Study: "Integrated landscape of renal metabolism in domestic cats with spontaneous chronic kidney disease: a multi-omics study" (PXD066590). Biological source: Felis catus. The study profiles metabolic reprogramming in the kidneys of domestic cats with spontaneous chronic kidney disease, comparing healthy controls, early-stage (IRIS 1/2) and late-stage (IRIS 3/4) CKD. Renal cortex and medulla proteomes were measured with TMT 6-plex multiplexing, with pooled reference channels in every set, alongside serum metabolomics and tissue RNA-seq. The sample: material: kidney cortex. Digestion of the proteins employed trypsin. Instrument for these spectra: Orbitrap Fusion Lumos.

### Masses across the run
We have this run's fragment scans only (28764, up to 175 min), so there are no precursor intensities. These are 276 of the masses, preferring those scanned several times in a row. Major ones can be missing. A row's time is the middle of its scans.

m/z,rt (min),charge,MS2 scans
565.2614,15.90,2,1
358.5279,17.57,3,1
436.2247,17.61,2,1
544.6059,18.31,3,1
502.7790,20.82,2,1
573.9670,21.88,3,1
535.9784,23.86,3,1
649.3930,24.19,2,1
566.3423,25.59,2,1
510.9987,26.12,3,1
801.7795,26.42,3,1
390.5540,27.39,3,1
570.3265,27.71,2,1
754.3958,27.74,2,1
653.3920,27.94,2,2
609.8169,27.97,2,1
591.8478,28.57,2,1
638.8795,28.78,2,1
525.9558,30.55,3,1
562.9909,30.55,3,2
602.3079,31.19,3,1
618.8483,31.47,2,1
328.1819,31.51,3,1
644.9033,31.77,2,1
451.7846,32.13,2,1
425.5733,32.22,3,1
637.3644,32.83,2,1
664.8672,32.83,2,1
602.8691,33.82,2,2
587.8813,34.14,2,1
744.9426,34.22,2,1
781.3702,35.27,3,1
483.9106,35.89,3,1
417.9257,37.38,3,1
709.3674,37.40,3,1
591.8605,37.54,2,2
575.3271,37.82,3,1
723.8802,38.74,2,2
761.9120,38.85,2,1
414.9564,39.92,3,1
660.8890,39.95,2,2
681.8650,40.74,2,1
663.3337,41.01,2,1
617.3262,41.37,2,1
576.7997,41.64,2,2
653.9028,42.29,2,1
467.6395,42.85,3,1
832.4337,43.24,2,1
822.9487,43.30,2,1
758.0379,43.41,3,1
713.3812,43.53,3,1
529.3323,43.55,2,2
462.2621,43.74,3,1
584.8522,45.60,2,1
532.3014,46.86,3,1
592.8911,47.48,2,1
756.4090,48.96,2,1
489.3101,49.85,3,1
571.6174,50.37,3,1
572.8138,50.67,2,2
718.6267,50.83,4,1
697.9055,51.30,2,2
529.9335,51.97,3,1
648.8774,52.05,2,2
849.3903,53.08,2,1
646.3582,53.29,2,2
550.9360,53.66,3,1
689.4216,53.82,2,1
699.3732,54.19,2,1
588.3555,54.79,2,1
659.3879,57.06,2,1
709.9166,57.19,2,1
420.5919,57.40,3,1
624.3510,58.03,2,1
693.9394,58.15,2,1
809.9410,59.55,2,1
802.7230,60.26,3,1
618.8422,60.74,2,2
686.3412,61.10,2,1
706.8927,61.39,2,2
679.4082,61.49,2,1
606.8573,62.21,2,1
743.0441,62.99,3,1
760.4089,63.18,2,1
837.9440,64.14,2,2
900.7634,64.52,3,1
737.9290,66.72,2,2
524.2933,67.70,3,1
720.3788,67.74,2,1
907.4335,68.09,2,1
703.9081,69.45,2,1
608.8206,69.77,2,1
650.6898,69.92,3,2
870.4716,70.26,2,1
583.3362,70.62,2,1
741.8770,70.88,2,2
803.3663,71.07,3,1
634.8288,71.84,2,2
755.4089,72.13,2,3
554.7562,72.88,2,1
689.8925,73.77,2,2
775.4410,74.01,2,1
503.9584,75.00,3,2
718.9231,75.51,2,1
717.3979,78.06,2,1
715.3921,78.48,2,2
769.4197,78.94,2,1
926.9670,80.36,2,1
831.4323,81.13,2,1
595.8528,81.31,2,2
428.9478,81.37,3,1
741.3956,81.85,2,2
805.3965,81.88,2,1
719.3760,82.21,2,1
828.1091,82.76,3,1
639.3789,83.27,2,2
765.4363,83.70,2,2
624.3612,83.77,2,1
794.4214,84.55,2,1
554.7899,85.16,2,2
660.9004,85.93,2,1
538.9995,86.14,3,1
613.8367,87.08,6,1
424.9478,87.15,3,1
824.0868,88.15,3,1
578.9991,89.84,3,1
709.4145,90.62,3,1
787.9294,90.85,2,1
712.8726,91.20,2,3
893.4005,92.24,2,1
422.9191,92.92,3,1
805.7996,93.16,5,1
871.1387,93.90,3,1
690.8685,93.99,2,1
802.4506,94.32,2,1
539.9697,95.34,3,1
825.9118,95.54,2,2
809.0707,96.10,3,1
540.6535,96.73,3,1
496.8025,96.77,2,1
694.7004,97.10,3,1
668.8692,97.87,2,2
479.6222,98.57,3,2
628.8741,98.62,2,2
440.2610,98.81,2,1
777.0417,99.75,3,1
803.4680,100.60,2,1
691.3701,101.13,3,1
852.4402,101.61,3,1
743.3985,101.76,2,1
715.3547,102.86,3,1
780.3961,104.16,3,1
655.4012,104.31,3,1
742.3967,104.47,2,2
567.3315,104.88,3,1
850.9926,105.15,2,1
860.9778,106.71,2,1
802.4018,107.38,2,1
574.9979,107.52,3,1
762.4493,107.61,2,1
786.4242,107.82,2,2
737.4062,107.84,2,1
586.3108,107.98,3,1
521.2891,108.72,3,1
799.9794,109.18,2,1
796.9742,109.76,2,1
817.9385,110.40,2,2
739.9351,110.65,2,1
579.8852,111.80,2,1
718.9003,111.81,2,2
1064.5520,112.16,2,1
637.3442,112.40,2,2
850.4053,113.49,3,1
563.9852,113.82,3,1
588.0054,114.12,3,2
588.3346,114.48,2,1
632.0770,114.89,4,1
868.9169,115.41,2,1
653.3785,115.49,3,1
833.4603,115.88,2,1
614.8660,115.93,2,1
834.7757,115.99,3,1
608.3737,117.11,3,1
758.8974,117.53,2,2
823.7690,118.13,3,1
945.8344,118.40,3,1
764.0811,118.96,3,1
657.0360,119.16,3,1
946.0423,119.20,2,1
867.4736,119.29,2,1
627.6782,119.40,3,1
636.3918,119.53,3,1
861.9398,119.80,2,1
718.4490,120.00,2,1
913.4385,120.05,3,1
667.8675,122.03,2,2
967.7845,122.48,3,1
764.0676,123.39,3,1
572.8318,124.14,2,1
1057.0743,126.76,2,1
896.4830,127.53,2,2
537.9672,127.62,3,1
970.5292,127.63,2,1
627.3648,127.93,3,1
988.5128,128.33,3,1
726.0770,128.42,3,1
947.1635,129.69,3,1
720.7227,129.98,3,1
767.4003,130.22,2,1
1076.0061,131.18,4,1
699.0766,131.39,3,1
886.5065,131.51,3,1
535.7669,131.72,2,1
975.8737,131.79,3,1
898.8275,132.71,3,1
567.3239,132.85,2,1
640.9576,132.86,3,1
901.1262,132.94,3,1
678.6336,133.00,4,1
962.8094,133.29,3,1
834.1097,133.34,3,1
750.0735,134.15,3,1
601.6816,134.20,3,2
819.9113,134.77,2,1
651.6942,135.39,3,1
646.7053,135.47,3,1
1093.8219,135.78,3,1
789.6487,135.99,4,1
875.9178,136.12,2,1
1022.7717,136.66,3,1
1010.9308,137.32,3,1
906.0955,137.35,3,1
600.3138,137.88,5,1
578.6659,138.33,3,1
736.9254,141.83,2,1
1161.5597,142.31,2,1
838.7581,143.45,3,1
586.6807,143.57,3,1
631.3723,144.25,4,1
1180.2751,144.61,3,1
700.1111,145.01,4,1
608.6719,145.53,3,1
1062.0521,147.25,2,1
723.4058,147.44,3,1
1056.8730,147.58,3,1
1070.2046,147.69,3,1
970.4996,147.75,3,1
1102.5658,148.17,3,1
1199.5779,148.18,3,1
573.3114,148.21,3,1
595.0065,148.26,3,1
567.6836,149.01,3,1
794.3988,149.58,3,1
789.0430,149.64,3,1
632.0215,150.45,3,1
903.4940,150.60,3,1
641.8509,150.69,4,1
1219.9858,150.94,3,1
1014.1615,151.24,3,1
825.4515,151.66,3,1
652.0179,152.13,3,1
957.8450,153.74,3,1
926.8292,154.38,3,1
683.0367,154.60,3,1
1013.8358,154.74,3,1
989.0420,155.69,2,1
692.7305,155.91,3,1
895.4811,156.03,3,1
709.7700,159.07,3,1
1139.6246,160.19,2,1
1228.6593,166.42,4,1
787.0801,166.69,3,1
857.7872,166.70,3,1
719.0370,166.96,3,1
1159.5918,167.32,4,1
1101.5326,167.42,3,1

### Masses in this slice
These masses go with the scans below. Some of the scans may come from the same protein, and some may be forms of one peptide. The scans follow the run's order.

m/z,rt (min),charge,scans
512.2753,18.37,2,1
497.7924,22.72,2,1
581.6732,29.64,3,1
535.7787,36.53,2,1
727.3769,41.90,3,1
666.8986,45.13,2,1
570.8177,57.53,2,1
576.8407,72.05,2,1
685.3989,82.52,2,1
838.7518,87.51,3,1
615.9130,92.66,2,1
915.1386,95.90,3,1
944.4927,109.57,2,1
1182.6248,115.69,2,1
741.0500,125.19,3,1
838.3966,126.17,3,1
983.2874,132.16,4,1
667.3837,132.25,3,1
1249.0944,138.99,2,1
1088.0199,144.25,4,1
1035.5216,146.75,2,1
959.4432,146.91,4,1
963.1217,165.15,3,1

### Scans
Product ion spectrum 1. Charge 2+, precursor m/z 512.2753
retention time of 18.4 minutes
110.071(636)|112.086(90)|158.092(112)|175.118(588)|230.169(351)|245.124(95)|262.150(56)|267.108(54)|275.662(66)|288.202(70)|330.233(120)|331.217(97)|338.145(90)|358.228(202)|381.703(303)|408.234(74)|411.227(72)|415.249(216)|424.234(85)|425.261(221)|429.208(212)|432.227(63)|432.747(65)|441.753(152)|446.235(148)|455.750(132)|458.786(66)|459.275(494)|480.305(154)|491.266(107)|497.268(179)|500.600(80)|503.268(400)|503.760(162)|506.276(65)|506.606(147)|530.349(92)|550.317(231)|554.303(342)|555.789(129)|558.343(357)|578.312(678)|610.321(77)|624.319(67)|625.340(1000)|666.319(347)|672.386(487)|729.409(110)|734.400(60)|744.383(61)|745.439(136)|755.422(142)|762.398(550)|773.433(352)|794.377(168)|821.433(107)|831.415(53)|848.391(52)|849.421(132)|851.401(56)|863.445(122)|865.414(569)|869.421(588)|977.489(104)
Marked peaks:
y1 +R 175.118
y2 +S 262.150
y4 +PS 446.235
y6 +GY 666.319
b1 +[TMT6plex]-Q 358.228
b2 +G 415.249
b3 +Y 578.312
b5 +PS 762.398
b6 +S 849.421
y1-NH3 158.092
y2-NH3 245.124
y4-NH3 429.208
b5-H2O 744.383
b6-H2O 831.415
a1 330.233
a3 550.317
a5 734.400
a6 821.433
p-H2O^2 503.268
p-NH3^2 503.760
imm R-NH3 112.086
whole tag 230.169
Peptide call: [TMT6plex]-QGYPSSR (prob. 90%)
Protein: Glucosylceramidase beta 3 (gene/pseudogene) (GBA3, A0ABI7ZGT9)
Further peaks fit a co-eluting peptide: [TMT6plex]-TQVNTHAEHLR, 3+, precursor 512.28. Ions: y2 288.202, y3 425.261, b2 459.275, y4 554.303, b3 558.343, y5 625.340, b4 672.386, b5 773.433, y7 863.445, y8 977.489

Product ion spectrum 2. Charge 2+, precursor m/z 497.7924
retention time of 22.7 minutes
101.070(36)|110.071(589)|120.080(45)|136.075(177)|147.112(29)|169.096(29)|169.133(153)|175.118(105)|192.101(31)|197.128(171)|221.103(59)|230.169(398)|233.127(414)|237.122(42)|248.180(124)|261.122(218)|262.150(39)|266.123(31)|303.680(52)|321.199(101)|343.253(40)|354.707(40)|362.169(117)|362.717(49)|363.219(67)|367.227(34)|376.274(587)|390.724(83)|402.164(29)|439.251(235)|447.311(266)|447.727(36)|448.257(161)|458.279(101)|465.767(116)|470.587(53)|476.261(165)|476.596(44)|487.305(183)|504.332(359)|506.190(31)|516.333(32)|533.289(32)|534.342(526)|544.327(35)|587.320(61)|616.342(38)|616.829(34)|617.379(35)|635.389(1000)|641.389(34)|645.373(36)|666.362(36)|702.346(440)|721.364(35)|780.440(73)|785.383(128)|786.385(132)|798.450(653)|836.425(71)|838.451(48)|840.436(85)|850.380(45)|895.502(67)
Marked peaks:
y1 +K[TMT6plex] 376.274
y2 +A 447.311
y3 +S 534.342
y4 +T 635.389
y5 +Y 798.450
y6 +P 895.502
y6^2 448.257
b2 +VP 197.128
y3-H2O 516.333
y4-H2O 617.379
y5-H2O 780.440
y5-H2O^2 390.724
y6-H2O^2 439.251
a2 169.133
int PY-CO 233.127
int PY 261.122
int PYT 362.169
imm Y 136.075
whole tag 230.169
Peptide call: VPYTSAK[TMT6plex] (prob. 99%)
Protein: Glucosylceramidase beta 3 (gene/pseudogene) (GBA3, A0ABI7ZGT9)

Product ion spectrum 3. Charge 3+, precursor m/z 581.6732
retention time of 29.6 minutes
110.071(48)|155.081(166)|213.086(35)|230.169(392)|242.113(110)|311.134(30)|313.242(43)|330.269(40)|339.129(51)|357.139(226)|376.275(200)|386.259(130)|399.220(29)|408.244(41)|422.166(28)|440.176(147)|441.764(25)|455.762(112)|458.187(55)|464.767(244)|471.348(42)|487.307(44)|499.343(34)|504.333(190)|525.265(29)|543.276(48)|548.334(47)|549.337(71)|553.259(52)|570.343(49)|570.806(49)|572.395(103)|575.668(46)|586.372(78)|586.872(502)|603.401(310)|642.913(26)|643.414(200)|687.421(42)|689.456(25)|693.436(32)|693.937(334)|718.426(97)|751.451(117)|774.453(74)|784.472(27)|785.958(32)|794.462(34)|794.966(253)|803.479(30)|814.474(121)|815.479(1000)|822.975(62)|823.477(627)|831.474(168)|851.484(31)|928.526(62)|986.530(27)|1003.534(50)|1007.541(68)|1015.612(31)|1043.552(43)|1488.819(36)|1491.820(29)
Marked peaks: no ion series assigned
Peptide call: unknown

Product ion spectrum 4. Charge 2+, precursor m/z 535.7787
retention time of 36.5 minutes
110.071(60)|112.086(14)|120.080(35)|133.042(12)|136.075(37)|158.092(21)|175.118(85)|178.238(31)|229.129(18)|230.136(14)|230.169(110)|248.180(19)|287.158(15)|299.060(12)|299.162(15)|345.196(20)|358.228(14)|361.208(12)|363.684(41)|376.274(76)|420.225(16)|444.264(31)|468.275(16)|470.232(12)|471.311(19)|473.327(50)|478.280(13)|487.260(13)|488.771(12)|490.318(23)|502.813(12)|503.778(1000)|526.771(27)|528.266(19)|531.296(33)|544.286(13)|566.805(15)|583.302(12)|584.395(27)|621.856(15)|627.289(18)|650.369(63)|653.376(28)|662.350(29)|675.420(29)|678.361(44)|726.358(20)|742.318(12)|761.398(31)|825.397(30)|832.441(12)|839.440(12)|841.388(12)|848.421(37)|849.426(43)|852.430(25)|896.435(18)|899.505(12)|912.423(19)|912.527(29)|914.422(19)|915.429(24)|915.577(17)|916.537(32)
Marked peaks:
y1 +R 175.118
y5 627.289
y6 +V 726.358
y6^2 363.684
b1 +[TMT6plex]-D 345.196
b2 +V 444.264
b3 +S 531.296
b4 +F 678.361
b5 +M[Oxidation] 825.397
b6 +A 896.435
y1-NH3 158.092
y2-NH3 229.129
b5-CH4SO 761.398
b6-CH4SO 832.441
a4 650.369
p-CH4SO^2 503.778
p-H2O^2 526.771
imm R-NH3 112.086
imm F 120.080
whole tag 230.169
Peptide call: [TMT6plex]-DVSFM[Oxidation]AR (prob. 99%)
Protein: Alpha-methylacyl-CoA racemase (SLC45A2, A0ABI7Y157)

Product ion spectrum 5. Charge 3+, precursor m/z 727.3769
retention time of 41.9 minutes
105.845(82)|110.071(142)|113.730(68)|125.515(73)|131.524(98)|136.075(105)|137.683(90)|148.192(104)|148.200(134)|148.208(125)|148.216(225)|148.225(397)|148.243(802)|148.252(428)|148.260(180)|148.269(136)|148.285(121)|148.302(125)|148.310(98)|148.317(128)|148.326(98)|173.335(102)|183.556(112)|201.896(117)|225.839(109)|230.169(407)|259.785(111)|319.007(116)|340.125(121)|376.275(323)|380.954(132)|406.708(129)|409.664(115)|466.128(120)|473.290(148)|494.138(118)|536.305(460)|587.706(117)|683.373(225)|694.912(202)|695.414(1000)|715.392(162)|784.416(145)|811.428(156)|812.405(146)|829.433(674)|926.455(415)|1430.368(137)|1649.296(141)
Marked peaks:
y1 +K[TMT6plex] 376.275
y2 +C[Carbamidomethyl] 536.305
y3 +F 683.373
y4 +Q 811.428
y5 +D 926.455
b2 +K[TMT6plex]D 473.290
b5 +GGQ 715.392
b6 +N 829.433
b6-NH3 812.405
b6-NH3^2 406.708
whole tag 230.169
Peptide call: K[TMT6plex]DGGQNPSQLDQFC[Carbamidomethyl]K[TMT6plex] (prob. 95%)
Protein: Ras-related protein Rab (A0ABI7WV51)

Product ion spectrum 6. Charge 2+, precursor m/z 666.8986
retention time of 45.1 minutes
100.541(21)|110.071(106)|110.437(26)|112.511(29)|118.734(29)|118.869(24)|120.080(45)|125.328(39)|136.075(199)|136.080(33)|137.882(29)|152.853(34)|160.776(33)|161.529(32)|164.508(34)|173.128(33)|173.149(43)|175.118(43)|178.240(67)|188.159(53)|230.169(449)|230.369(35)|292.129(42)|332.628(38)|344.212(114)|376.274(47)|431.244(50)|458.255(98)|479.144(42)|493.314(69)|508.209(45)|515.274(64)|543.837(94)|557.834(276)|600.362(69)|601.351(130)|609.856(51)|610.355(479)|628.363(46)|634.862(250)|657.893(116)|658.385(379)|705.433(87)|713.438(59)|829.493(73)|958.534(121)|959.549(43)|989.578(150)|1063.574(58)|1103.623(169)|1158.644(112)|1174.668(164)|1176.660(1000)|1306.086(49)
Marked peaks:
y4 705.433
y7 +NGL 989.578
b1 +[TMT6plex]-N 344.212
b2 +N 458.255
b3 +G 515.274
b4 +L 628.363
b5^2 +K[TMT6plex] 493.314
b6^2 +E 557.834
b7^2 +S 601.351
b4-H2O 610.355
a4 600.362
p-H2O^2 657.893
p-NH3^2 658.385
whole tag 230.169
Peptide call: [TMT6plex]-NNGLK[TMT6plex]ESL (prob. 99%)
Protein: Glucosylceramidase beta 3 (gene/pseudogene) (GBA3, A0ABI7ZGT9)

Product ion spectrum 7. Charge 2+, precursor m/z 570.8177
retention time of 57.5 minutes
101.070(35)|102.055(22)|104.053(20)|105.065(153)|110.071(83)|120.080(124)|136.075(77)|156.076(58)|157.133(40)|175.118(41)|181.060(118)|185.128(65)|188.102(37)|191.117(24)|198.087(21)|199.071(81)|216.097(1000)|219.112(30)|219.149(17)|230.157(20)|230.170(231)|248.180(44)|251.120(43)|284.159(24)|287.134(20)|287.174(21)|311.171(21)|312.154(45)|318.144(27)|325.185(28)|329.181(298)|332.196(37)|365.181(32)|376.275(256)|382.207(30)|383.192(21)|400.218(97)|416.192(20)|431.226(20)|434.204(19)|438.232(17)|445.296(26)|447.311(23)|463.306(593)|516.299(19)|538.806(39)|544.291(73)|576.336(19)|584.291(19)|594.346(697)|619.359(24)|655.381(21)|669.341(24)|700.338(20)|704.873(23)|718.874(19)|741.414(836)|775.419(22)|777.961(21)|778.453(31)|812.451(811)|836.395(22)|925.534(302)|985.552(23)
Marked peaks:
y1 +K[TMT6plex] 376.275
y2 +S 463.306
y3 +M 594.346
y4 +F 741.414
y5 +A 812.451
y6 +I 925.534
b2 +SQ 216.097
b3 +I 329.181
b4 +A 400.218
y2-H2O 445.296
y3-H2O 576.336
b2-H2O 198.087
b2-NH3 199.071
b3-H2O 311.171
b3-NH3 312.154
b4-H2O 382.207
b4-NH3 383.192
a2 188.102
int IA-CO 157.133
int IA 185.128
int AF-CO 191.117
int AF 219.112
int IAF 332.196
imm Q 101.070
imm M 104.053
imm F 120.080
whole tag 230.170
Peptide call: SQIAFMSK[TMT6plex] (prob. 99%)
Protein: Glucosylceramidase beta 3 (gene/pseudogene) (GBA3, A0ABI7ZGT9)

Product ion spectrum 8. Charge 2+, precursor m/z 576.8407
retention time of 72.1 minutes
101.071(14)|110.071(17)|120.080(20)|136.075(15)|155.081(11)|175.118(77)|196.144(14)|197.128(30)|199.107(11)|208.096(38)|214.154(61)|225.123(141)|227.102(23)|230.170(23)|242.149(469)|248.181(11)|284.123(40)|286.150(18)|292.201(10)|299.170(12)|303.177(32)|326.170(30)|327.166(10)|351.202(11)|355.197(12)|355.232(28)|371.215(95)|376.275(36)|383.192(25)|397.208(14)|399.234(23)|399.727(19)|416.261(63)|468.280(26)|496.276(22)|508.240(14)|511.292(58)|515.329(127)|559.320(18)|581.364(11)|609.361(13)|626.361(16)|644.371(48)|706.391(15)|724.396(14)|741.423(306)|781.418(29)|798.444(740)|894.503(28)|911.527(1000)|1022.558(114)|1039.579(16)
Marked peaks:
y1 +R 175.118
y2 +Q 303.177
y3 +L 416.261
y4 +V 515.329
y5 +E 644.371
y6 +P 741.423
y6^2 371.215
y7 +G 798.444
y7^2 399.727
y8 +L 911.527
y9 +Q 1039.579
b2 +LQ 242.149
b3 +L 355.232
y2-NH3 286.150
y3-NH3 399.234
y5-H2O 626.361
y6-NH3 724.396
y7-NH3 781.418
y8-NH3 894.503
y9-NH3 1022.558
y9-H2O^2 511.292
b2-NH3 225.123
a2 214.154
int GP 155.081
int PE-CO 199.107
int PE 227.102
int GPE 284.123
int QLG 299.170
int PEV 326.170
int GPEV 383.192
int LGPE 397.208
imm Q 101.071
Peptide call: LQLGPEVLQR (prob. 99%)
Protein: Alpha-methylacyl-CoA racemase (SLC45A2, A0ABI7Y157)

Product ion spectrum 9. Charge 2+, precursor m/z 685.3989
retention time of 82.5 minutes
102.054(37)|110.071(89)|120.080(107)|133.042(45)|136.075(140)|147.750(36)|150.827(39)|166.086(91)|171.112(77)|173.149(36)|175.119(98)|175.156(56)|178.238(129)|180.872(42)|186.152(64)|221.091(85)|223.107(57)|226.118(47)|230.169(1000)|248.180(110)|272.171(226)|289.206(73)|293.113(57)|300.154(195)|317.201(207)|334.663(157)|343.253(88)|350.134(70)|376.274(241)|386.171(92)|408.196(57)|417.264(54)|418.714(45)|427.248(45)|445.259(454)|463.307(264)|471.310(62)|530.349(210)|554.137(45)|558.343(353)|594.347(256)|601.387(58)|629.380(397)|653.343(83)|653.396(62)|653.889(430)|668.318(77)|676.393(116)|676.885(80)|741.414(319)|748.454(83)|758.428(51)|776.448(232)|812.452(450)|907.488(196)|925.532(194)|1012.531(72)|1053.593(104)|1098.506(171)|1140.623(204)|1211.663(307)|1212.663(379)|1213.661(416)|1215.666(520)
Relative to scan 7, the neutral mass is about 229.16 Da heavier. The peaks in common include that scan's y1, y2, y3, y4, y5 and y6. Moved by the same mass: scan 7's b2 to 445.259, b3 to 558.343, b4 to 629.380.
Marked peaks:
y1 +K[TMT6plex] 376.274
y2 +S 463.307
y3 +M 594.347
y4 +F 741.414
y5 +A 812.452
y6 +I 925.532
y7 +Q 1053.593
b1 +[TMT6plex]-S 317.201
b2 +Q 445.259
b3 +I 558.343
b4 +A 629.380
b5 +F 776.448
b6 +M 907.488
b2-H2O 427.248
a1 289.206
a2 417.264
a3 530.349
a4 601.387
a5 748.454
p-H2O^2 676.393
p-NH3^2 676.885
imm F 120.080
whole tag 230.169
Peptide call: [TMT6plex]-SQIAFMSK[TMT6plex] (prob. 99%)
Protein: Glucosylceramidase beta 3 (gene/pseudogene) (GBA3, A0ABI7ZGT9)

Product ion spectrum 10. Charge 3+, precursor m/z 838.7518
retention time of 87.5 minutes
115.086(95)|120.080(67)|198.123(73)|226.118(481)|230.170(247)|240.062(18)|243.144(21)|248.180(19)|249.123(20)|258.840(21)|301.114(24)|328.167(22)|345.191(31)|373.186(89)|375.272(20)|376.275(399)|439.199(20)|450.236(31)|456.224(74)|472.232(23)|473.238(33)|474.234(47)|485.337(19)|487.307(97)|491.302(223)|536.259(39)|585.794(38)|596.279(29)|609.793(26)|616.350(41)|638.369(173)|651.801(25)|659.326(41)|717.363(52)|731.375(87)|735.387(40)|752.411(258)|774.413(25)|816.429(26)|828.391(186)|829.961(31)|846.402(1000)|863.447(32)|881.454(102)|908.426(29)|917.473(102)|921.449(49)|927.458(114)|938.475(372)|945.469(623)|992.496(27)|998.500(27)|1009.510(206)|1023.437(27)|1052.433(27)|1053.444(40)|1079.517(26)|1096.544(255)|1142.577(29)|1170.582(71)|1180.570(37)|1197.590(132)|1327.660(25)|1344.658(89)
Marked peaks:
y1 +K[TMT6plex] 376.275
y2 +D 491.302
y3 +F 638.369
y4 +N 752.411
y5 +E 881.454
y6 +G 938.475
y7 +A 1009.510
y8 +S 1096.544
y9 +T 1197.590
y10 +F 1344.658
b2 +EK[TMT6plex] 487.307
b3 +E 616.350
b4 +D 731.375
b5 +D 846.402
b6 +V 945.469
b6^2 473.238
b8 +PQ 1170.582
b8^2 585.794
b9^2 +F 659.326
y4-NH3 735.387
y5-H2O 863.447
y6-NH3 921.449
y8-NH3 1079.517
y9-NH3 1180.570
b5-H2O 828.391
b6-H2O 927.458
a6 917.473
int PQ-CO 198.123
int PQ 226.118
int FT 249.123
int GEN 301.114
int PQF 373.186
int PQFT 474.234
int K[TMT6plex]EDD 717.363
imm F 120.080
whole tag 230.170
Peptide call: EK[TMT6plex]EDDVPQFTSAGENFDK[TMT6plex] (prob. 98%)
Protein: Cytosol aminopeptidase (LAP3, A0ABI7ZFA4)

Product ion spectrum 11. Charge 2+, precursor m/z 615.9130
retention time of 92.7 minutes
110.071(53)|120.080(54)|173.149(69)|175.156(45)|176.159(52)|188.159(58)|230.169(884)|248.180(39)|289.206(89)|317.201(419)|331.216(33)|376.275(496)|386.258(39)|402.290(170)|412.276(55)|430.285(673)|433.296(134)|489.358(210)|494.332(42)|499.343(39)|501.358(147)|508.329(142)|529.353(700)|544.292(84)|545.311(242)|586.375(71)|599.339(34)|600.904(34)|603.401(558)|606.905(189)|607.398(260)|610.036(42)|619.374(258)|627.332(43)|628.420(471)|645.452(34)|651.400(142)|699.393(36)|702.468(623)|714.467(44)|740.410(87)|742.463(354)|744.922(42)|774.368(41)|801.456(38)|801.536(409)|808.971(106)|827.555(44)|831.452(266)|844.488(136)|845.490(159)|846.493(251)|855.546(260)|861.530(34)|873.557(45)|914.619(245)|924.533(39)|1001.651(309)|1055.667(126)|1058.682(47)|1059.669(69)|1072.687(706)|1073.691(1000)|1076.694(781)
Marked peaks:
y1 +K[TMT6plex] 376.275
y2 +L 489.358
y3 +N 603.401
y4 +V 702.468
y5 +V 801.536
y6 +L 914.619
b1 +[TMT6plex]-S 317.201
b2 +L 430.285
b3 +V 529.353
b4 +V 628.420
b5 +N 742.463
b6 +L 855.546
y3-NH3 586.375
b2-H2O 412.276
a1 289.206
a2 402.290
a3 501.358
a5 714.467
a6 827.555
p-H2O^2 606.905
p-NH3^2 607.398
whole tag 230.169
Peptide call: [TMT6plex]-SLVVNLK[TMT6plex] (prob. 98%)
Protein: Alpha-methylacyl-CoA racemase (SLC45A2, A0ABI7Y157)

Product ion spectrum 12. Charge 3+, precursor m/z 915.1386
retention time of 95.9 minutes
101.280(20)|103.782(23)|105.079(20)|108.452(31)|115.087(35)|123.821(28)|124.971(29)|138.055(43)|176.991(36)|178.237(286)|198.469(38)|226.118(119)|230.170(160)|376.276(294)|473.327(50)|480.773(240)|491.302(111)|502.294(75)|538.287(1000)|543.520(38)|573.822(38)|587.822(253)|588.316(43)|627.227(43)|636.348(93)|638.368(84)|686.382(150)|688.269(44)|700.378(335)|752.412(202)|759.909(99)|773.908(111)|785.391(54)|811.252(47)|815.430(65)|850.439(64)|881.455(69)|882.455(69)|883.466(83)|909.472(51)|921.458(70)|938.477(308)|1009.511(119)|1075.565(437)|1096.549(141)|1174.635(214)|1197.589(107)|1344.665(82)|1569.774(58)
Against scan 10, this peptide measures about 229.16 Da heavier. The peaks in common include scan 10's y3, y4, y5, y6, y7, y8, y9 and y10. Moved by the same mass, divided by the ion's charge: scan 10's b5 to 1075.565, b6 to 1174.635, b6^2 to 587.822, b8^2 to 700.378, b9^2 to 773.908.
Marked peaks:
y1 +K[TMT6plex] 376.276
y2 +D 491.302
y3 +F 638.368
y4 +N 752.412
y5 +E 881.455
y6 +G 938.477
y7 +A 1009.511
y8 +S 1096.549
y9 +T 1197.589
y10 +F 1344.665
y12 +PQ 1569.774
y12^2 785.391
b4^2 480.773
b5 +D 1075.565
b5^2 538.287
b6 +V 1174.635
b6^2 587.822
b7^2 +P 636.348
b8^2 +Q 700.378
b9^2 +F 773.908
y6-NH3 921.458
b10-H2O^2 815.430
int PQ 226.118
whole tag 230.170
y5 M+1 882.455
Peptide call: [TMT6plex]-EK[TMT6plex]EDDVPQFTSAGENFDK[TMT6plex] (prob. 98%)
Protein: Cytosol aminopeptidase (LAP3, A0ABI7ZFA4)

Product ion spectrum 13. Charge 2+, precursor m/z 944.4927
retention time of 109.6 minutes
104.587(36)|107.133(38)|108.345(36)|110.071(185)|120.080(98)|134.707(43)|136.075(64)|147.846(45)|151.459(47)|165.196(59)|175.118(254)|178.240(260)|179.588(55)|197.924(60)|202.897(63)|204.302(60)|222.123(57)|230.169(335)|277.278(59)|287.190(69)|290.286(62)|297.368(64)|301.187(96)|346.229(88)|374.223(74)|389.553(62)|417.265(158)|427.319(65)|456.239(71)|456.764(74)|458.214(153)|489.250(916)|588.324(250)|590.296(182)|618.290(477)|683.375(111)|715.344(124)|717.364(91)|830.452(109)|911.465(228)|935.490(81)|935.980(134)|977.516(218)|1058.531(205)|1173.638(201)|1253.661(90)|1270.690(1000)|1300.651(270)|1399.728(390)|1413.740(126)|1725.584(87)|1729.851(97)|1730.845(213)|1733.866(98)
Marked peaks:
y1 +R 175.118
y4 +IHY 588.324
y5 +E 717.364
y6 +L 830.452
y7 +F 977.516
y9 +PV 1173.638
y10 +P 1270.690
y11 +E 1399.728
b1 +[TMT6plex]-G 287.190
b2 +S 374.223
b3 +D 489.250
b4 +E 618.290
b5 +P 715.344
b7 +PV 911.465
b8 +F 1058.531
b10 +LE 1300.651
b11 +I 1413.740
y3-NH3 458.214
y10-NH3 1253.661
a2 346.229
a4 590.296
p-H2O^2 935.490
p-NH3^2 935.980
int PPVFLE 683.375
imm H 110.071
imm F 120.080
imm Y 136.075
whole tag 230.169
Peptide call: [TMT6plex]-GSDEPPVFLEIHYR (prob. 99%)
Protein: Cytosol aminopeptidase (LAP3, A0ABI7ZFA4)

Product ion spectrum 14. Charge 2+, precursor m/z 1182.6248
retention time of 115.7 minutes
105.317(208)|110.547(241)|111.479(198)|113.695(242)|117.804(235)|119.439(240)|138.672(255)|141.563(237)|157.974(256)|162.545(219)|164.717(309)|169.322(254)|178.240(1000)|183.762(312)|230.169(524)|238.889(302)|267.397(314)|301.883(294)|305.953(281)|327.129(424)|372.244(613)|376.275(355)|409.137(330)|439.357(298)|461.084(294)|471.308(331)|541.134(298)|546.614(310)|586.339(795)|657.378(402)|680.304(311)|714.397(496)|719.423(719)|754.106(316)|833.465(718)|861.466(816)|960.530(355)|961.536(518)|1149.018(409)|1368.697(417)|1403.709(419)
Marked peaks: no ion series assigned
Peptide call: no peptide assigned

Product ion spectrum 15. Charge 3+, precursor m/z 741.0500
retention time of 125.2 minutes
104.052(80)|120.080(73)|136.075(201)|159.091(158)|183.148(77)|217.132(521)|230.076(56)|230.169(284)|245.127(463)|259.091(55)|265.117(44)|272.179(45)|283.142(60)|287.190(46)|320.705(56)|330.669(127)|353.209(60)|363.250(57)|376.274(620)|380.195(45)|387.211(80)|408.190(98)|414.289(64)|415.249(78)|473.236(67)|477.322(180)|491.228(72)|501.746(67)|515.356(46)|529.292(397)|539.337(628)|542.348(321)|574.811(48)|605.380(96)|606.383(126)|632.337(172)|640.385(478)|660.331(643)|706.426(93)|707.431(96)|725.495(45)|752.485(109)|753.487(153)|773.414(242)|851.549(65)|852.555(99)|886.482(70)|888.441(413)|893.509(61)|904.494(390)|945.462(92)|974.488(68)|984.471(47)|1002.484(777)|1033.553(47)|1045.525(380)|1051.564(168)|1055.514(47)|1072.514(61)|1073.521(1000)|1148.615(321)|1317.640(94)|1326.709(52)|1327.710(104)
Marked peaks:
y1 +K[TMT6plex] 376.274
y2 +Y 539.337
y3 +T 640.385
y5 +YT 904.494
y6 +F 1051.564
y7 +P 1148.615
y7^2 574.811
b1 +[TMT6plex]-G 287.190
b2 +Q 415.249
b3 +N 529.292
b4 +M 660.331
b5 +L 773.414
b6 +D 888.441
b7 +G 945.462
b8 +G 1002.484
b9 +A 1073.521
b11 +PF 1317.640
y5-H2O 886.482
y6-H2O 1033.553
b8-H2O 984.471
b9-H2O 1055.514
a4 632.337
a8 974.488
a9 1045.525
int PF-CO 217.132
int DGG 230.076
int PF 245.127
int YT 265.117
int PFY 408.190
imm M 104.052
imm F 120.080
imm Y 136.075
whole tag 230.169
Peptide call: [TMT6plex]-GQNMLDGGAPFYTTYK[TMT6plex] (prob. 99%)
Protein: Alpha-methylacyl-CoA racemase (SLC45A2, A0ABI7Y157)
Further peaks fit a co-eluting peptide: [TMT6plex]-ALQPIVSEEEWTQTK[TMT6plex], 3+, precursor 739.74. Ions: b2 414.289, y2 477.322, b3 542.348, y3 605.380, y4 706.426, b5 752.485, b6 851.549

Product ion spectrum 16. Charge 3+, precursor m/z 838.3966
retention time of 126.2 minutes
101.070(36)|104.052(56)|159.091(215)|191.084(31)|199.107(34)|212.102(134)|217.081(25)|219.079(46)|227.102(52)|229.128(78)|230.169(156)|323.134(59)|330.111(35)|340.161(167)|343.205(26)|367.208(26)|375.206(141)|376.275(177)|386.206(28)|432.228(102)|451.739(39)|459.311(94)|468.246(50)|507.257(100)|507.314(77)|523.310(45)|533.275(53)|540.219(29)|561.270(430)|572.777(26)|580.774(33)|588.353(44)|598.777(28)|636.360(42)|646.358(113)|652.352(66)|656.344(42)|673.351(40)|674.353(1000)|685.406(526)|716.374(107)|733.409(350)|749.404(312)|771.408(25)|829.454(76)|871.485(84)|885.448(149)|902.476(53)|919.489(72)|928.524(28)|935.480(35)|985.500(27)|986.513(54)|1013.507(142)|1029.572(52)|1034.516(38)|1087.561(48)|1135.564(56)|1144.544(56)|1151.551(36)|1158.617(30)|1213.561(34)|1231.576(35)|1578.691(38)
Marked peaks:
y1 +K[TMT6plex] 376.275
y2 +M 507.314
y3 +E 636.360
y4 +P 733.409
y4^2 367.208
y5 +W 919.489
y6 +D 1034.516
y7 +T 1135.564
b2 +[TMT6plex]-SD 432.228
b3 +E 561.270
b4 +L 674.353
b5 +P 771.408
b6 +N 885.448
b7 +Q 1013.507
b8 +M 1144.544
b9 +S 1231.576
y5-NH3^2 451.739
b4-H2O 656.344
b9-H2O 1213.561
a3 533.275
a4 646.358
int MS-CO 191.084
int PE-CO 199.107
int PN 212.102
int TD 217.081
int MS 219.079
int PE 227.102
int PNQ 340.161
imm Q 101.070
imm M 104.052
imm W 159.091
whole tag 230.169
Peptide call: [TMT6plex]-SDELPNQMSM[Oxidation]TDWPEMK[TMT6plex] (prob. 75%); alternatively [TMT6plex]-SDELPNQMSMTDWPEM[Oxidation]K[TMT6plex] (prob. 25%)
Protein: Alpha-methylacyl-CoA racemase (SLC45A2, A0ABI7Y157)

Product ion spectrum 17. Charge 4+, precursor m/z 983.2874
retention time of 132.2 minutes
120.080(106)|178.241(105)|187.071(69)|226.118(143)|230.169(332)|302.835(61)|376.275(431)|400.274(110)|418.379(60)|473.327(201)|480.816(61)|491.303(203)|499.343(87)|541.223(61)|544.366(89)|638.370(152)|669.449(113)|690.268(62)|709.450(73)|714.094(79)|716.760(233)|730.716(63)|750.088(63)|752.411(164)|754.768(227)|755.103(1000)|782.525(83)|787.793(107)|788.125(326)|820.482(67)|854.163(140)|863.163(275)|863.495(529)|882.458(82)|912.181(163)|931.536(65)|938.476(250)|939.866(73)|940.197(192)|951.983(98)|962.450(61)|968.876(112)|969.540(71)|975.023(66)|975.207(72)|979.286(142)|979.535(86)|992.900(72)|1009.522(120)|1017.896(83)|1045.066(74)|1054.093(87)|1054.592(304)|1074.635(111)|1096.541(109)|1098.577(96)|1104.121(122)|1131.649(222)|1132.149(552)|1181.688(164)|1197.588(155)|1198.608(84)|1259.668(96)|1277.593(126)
Relative to scan 12, the neutral mass is about 1186.73 Da heavier. Shared peaks include scan 12's y1, y2, y3, y4, y6, y7, y8 and y9. Moved by the same mass, divided by the ion's charge: that scan's b5^2 to 1131.649 (b14^2 here).
Marked peaks:
y1 +K[TMT6plex] 376.275
y2 +D 491.303
y3 +F 638.370
y4 +N 752.411
y6 +GE 938.476
y7 +A 1009.522
y8 +S 1096.541
y9 +T 1197.588
b2 +[TMT6plex]-GL 400.274
b3 +V 499.343
b5 +LG 669.449
b6 +I 782.525
b14^2 1131.649
b14^3 754.768
b15^3 +V 787.793
imm F 120.080
whole tag 230.169
b14^2 M+1 1132.149
Peptide call: [TMT6plex]-GLVLGIYNK[TMT6plex]EK[TMT6plex]EDDVPQFTSAGENFDK[TMT6plex] (prob. 99%)
Protein: Cytosol aminopeptidase (LAP3, A0ABI7ZFA4)

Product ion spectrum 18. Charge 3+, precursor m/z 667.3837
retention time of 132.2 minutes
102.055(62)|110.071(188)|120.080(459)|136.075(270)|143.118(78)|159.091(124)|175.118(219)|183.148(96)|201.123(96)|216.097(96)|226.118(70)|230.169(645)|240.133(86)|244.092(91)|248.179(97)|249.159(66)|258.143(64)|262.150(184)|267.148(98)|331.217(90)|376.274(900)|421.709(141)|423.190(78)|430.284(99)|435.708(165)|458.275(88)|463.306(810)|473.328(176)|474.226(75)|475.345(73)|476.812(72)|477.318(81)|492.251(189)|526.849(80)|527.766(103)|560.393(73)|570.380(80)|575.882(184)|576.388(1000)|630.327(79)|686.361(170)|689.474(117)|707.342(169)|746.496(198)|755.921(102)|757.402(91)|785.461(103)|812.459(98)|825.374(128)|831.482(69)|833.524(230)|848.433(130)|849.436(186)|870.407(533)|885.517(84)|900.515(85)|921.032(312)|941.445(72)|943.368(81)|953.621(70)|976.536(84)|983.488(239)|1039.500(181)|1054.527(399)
Marked peaks:
y1 +K[TMT6plex] 376.274
y2 +S 463.306
y3 +L 576.388
y4 +I 689.474
y5 +G 746.496
y6 +S 833.524
b7 707.342
b8 +Y 870.407
b8^2 435.708
b9 +L 983.488
b9^2 492.251
b10 +A 1054.527
b10^2 527.766
a2 143.118
int LS 201.123
int LSG-H2O 240.133
int LSG 258.143
imm H 110.071
imm Y 136.075
whole tag 230.169
Peptide call: VAGHDINYLALSGILSK[TMT6plex] (prob. 99%)
Protein: Alpha-methylacyl-CoA racemase (SLC45A2, A0ABI7Y157)

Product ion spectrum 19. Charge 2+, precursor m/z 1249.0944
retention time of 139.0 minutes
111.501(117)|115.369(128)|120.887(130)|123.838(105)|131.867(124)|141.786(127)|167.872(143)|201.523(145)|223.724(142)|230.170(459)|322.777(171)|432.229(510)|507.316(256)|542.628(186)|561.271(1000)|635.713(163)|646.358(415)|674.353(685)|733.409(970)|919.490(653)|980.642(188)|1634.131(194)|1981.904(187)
Marked peaks:
y2 +MK[TMT6plex] 507.316
y4 +PE 733.409
y5 +W 919.490
b2 +[TMT6plex]-SD 432.229
b3 +E 561.271
b4 +L 674.353
a4 646.358
whole tag 230.170
Peptide call: [TMT6plex]-SDELPNQMSMTDWPEMK[TMT6plex] (prob. 90%)
Protein: Alpha-methylacyl-CoA racemase (SLC45A2, A0ABI7Y157)

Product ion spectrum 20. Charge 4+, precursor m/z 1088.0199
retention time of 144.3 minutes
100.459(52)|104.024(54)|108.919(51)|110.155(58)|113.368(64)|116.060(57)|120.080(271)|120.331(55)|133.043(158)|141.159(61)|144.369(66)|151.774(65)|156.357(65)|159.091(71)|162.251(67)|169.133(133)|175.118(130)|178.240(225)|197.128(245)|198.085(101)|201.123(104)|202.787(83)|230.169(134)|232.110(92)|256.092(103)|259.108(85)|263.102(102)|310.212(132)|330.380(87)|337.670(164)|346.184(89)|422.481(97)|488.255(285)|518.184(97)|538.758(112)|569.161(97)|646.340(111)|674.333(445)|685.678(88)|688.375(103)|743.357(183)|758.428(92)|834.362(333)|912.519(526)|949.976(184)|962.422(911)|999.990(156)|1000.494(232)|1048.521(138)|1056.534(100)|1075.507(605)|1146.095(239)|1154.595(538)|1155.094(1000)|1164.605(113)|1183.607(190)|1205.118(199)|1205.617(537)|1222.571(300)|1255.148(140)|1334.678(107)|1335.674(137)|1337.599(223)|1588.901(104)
Marked peaks:
y1 +R 175.118
y5 912.519
y7 +HD 1164.605
y14^2 999.990
y15^2 +L 1056.534
y17^2 +PV 1154.595
y18^2 +T 1205.118
y20^2 +C[Carbamidomethyl]V 1334.678
b2 +[TMT6plex]-EE 488.255
b3 +W 674.333
b4 +C[Carbamidomethyl] 834.362
b5 +Q 962.422
b6 +I 1075.507
b7 +F 1222.571
b8 +D 1337.599
y4-NH3 758.428
a3 646.340
int PV-CO 169.133
int PV 197.128
int VT 201.123
int FD 263.102
int PVL 310.212
imm F 120.080
imm C(cam) 133.043
imm W 159.091
whole tag 230.169
y14^2 M+1 1000.494
y17^2 M+1 1155.094
y18^2 M+1 1205.617
Peptide call: [TMT6plex]-EEWC[Carbamidomethyl]QIFDGTDAC[Carbamidomethyl]VTPVLTFEEVTQHDHNK[TMT6plex]ER (prob. 90%)
Protein: Alpha-methylacyl-CoA racemase (SLC45A2, A0ABI7Y157)

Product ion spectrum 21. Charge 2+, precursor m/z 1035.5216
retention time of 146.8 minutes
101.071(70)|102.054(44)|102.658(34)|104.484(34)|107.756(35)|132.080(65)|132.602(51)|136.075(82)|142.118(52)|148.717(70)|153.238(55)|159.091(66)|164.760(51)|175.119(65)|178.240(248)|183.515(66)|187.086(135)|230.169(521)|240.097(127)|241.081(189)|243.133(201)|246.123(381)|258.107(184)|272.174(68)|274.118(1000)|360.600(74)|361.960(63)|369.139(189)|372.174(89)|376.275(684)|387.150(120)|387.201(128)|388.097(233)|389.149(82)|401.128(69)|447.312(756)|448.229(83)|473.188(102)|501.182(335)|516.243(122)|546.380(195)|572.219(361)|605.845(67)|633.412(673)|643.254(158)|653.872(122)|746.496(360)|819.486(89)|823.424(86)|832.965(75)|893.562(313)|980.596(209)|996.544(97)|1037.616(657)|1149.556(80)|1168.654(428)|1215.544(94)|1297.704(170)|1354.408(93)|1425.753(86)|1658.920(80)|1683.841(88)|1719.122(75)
Marked peaks:
y1 +K[TMT6plex] 376.275
y2 +A 447.312
y3 +V 546.380
y4 +S 633.412
y5 +L 746.496
y6 +F 893.562
y7 +S 980.596
y8 +G 1037.616
y9 +M 1168.654
y10 +E 1297.704
y11 +Q 1425.753
y13 +EE 1683.841
b2 +SW 274.118
b3 +I 387.201
b4 +E 516.243
a2 246.123
int EQ-H2O 240.097
int IE 243.133
int EQ 258.107
int EEQ-H2O 369.139
int IEE 372.174
int EEQ 387.150
int QEM 389.149
imm Q 101.071
imm E 102.054
imm W 159.091
whole tag 230.169
Peptide call: SWIEEQEMGSFLSVAK[TMT6plex] (prob. 99%)
Protein: Cytosol aminopeptidase (LAP3, A0ABI7ZFA4)

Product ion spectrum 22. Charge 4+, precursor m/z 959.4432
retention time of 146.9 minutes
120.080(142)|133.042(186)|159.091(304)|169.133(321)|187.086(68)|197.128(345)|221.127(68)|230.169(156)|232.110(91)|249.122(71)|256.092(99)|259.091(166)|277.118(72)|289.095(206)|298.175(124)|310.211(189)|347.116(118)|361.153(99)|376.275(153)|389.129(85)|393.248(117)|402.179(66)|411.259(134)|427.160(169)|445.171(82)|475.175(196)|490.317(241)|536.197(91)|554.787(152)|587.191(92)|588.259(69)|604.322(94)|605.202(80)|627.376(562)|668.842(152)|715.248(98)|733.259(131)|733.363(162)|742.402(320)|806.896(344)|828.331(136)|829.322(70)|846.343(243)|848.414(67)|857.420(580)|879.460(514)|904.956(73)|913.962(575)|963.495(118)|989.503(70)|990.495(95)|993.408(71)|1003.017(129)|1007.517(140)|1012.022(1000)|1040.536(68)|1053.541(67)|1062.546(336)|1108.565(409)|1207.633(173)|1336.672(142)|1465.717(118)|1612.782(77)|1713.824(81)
Marked peaks:
y1 +K[TMT6plex] 376.275
y2 +N 490.317
y3 +H 627.376
y4 +D 742.402
y5 +H 879.460
y6 +Q 1007.517
y7 +T 1108.565
y7^2 554.787
y8 +V 1207.633
y8^2 604.322
y9 +E 1336.672
y9^2 668.842
y10 +E 1465.717
y10^2 733.363
y11 +F 1612.782
y11^2 806.896
y12 +T 1713.824
y12^2 857.420
y13^2 +L 913.962
y14^2 +V 963.495
y15^2 +P 1012.022
y16^2 +T 1062.546
b2 +EE 259.091
b3 +W 445.171
b4 +C[Carbamidomethyl] 605.202
b5 +Q 733.259
b6 +I 846.343
b7 +F 993.408
y6-H2O 989.503
y6-NH3 990.495
y12-H2O^2 848.414
y13-H2O^2 904.956
y15-H2O^2 1003.017
y16-H2O^2 1053.541
b3-H2O 427.160
b4-H2O 587.191
b5-H2O 715.248
b6-H2O 828.331
b6-NH3 829.322
int PV-CO 169.133
int PV 197.128
int TF-CO 221.127
int TF 249.122
int FE 277.118
int C[Carbamidomethyl]Q 289.095
int VTP 298.175
int PVL 310.211
int WC[Carbamidomethyl] 347.116
int C[Carbamidomethyl]VT 361.153
int DGTD 389.129
int C[Carbamidomethyl]QI 402.179
int TPVL 411.259
int WC[Carbamidomethyl]Q 475.175
int WC[Carbamidomethyl]QI 588.259
imm F 120.080
imm C(cam) 133.042
imm W 159.091
whole tag 230.169
Peptide call: EEWC[Carbamidomethyl]QIFDGTDAC[Carbamidomethyl]VTPVLTFEEVTQHDHNK[TMT6plex] (prob. 99%)
Protein: Alpha-methylacyl-CoA racemase (SLC45A2, A0ABI7Y157)

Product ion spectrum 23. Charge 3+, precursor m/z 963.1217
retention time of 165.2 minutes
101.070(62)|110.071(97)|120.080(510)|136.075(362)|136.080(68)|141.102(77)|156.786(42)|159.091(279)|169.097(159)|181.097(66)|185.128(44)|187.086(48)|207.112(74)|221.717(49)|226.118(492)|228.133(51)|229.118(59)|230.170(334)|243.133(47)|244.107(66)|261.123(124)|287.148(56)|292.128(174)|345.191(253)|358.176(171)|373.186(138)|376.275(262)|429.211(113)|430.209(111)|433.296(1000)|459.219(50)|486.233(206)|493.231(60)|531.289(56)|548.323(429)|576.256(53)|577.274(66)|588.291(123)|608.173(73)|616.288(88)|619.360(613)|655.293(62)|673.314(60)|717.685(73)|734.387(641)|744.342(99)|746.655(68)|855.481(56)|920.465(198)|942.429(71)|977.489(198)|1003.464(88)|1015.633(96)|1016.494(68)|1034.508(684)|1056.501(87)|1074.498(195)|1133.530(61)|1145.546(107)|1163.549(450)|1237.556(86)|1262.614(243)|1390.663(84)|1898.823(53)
Marked peaks:
y1 +K[TMT6plex] 376.275
y2 +G 433.296
y3 +D 548.323
y4 +A 619.360
y5 +D 734.387
y6 +W 920.465
y7 +G 977.489
y8 +G 1034.508
y9 +E 1163.549
y10 +V 1262.614
b2 +[Acetyl]-AF 261.123
b3 +P 358.176
b4 +A 429.211
b5 +G 486.233
y8-H2O 1016.494
y9-H2O 1145.546
int PA-CO 141.102
int PA 169.097
int PAG 226.118
int QV 228.133
int VE 229.118
int GW 244.107
int YQ 292.128
int FPAG 373.186
int PAGFG 430.209
int PAGFGW 616.288
imm Q 101.070
imm F 120.080
imm Y 136.075
imm W 159.091
whole tag 230.170
Peptide call: [Acetyl]-AFPAGFGWGASTAAYQVEGGWDADGK[TMT6plex] (prob. 99%)
Protein: Glucosylceramidase beta 3 (gene/pseudogene) (GBA3, A0ABI7ZGT9)

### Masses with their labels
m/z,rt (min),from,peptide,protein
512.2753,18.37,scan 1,[TMT6plex]-QGYPSSR,GBA3
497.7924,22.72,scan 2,VPYTSAK[TMT6plex],GBA3
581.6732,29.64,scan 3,not assigned,-
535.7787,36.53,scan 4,[TMT6plex]-DVSFM[Oxidation]AR,SLC45A2
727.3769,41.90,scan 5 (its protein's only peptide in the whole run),K[TMT6plex]DGGQNPSQLDQFC[Carbamidomethyl]K[TMT6plex],Ras-related protein Rab (A0ABI7WV51) (rests on one peptide)
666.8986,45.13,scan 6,[TMT6plex]-NNGLK[TMT6plex]ESL,GBA3
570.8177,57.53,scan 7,SQIAFMSK[TMT6plex],GBA3
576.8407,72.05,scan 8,LQLGPEVLQR,SLC45A2
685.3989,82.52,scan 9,[TMT6plex]-SQIAFMSK[TMT6plex],GBA3
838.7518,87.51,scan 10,EK[TMT6plex]EDDVPQFTSAGENFDK[TMT6plex],LAP3
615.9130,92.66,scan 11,[TMT6plex]-SLVVNLK[TMT6plex],SLC45A2
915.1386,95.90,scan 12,[TMT6plex]-EK[TMT6plex]EDDVPQFTSAGENFDK[TMT6plex],LAP3
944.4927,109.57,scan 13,[TMT6plex]-GSDEPPVFLEIHYR,LAP3
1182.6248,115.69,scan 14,not assigned,-
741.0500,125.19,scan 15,[TMT6plex]-GQNMLDGGAPFYTTYK[TMT6plex],SLC45A2
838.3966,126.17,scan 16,[TMT6plex]-SDELPNQMSM[Oxidation]TDWPEMK[TMT6plex] (site uncertain),SLC45A2
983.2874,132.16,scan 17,[TMT6plex]-GLVLGIYNK[TMT6plex]EK[TMT6plex]EDDVPQFTSAGENFDK[TMT6plex],LAP3
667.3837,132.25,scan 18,VAGHDINYLALSGILSK[TMT6plex],SLC45A2
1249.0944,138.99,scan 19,[TMT6plex]-SDELPNQMSMTDWPEMK[TMT6plex],SLC45A2
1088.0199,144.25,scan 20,[TMT6plex]-EEWC[Carbamidomethyl]QIFDGTDAC[Carbamidomethyl]VTPVLTFEEVTQHDHNK[TMT6plex]ER,SLC45A2
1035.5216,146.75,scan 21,SWIEEQEMGSFLSVAK[TMT6plex],LAP3
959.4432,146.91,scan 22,EEWC[Carbamidomethyl]QIFDGTDAC[Carbamidomethyl]VTPVLTFEEVTQHDHNK[TMT6plex],SLC45A2
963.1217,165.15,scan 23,[Acetyl]-AFPAGFGWGASTAAYQVEGGWDADGK[TMT6plex],GBA3

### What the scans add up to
- Scans 1, 2, 6, 7, 9 and 23: 5 peptides of Glucosylceramidase beta 3 (gene/pseudogene) (GBA3, A0ABI7ZGT9). These scans cover residues 2-27, 270-277, 279-285, 448-454 and 462-469 of its 469 residues.
- Scans 4, 8, 11, 15, 16, 18, 19, 20 and 22: 8 peptides of Alpha-methylacyl-CoA racemase (SLC45A2, A0ABI7Y157). These scans cover residues 42-48, 52-58, 88-97, 119-135, 209-224, 252-268 and 281-312 of its 362 residues.
- Scans 10, 12, 13, 17 and 21: 4 peptides of Cytosol aminopeptidase (LAP3, A0ABI7ZFA4). These scans cover residues 35-61 and 238-267 of its 519 residues.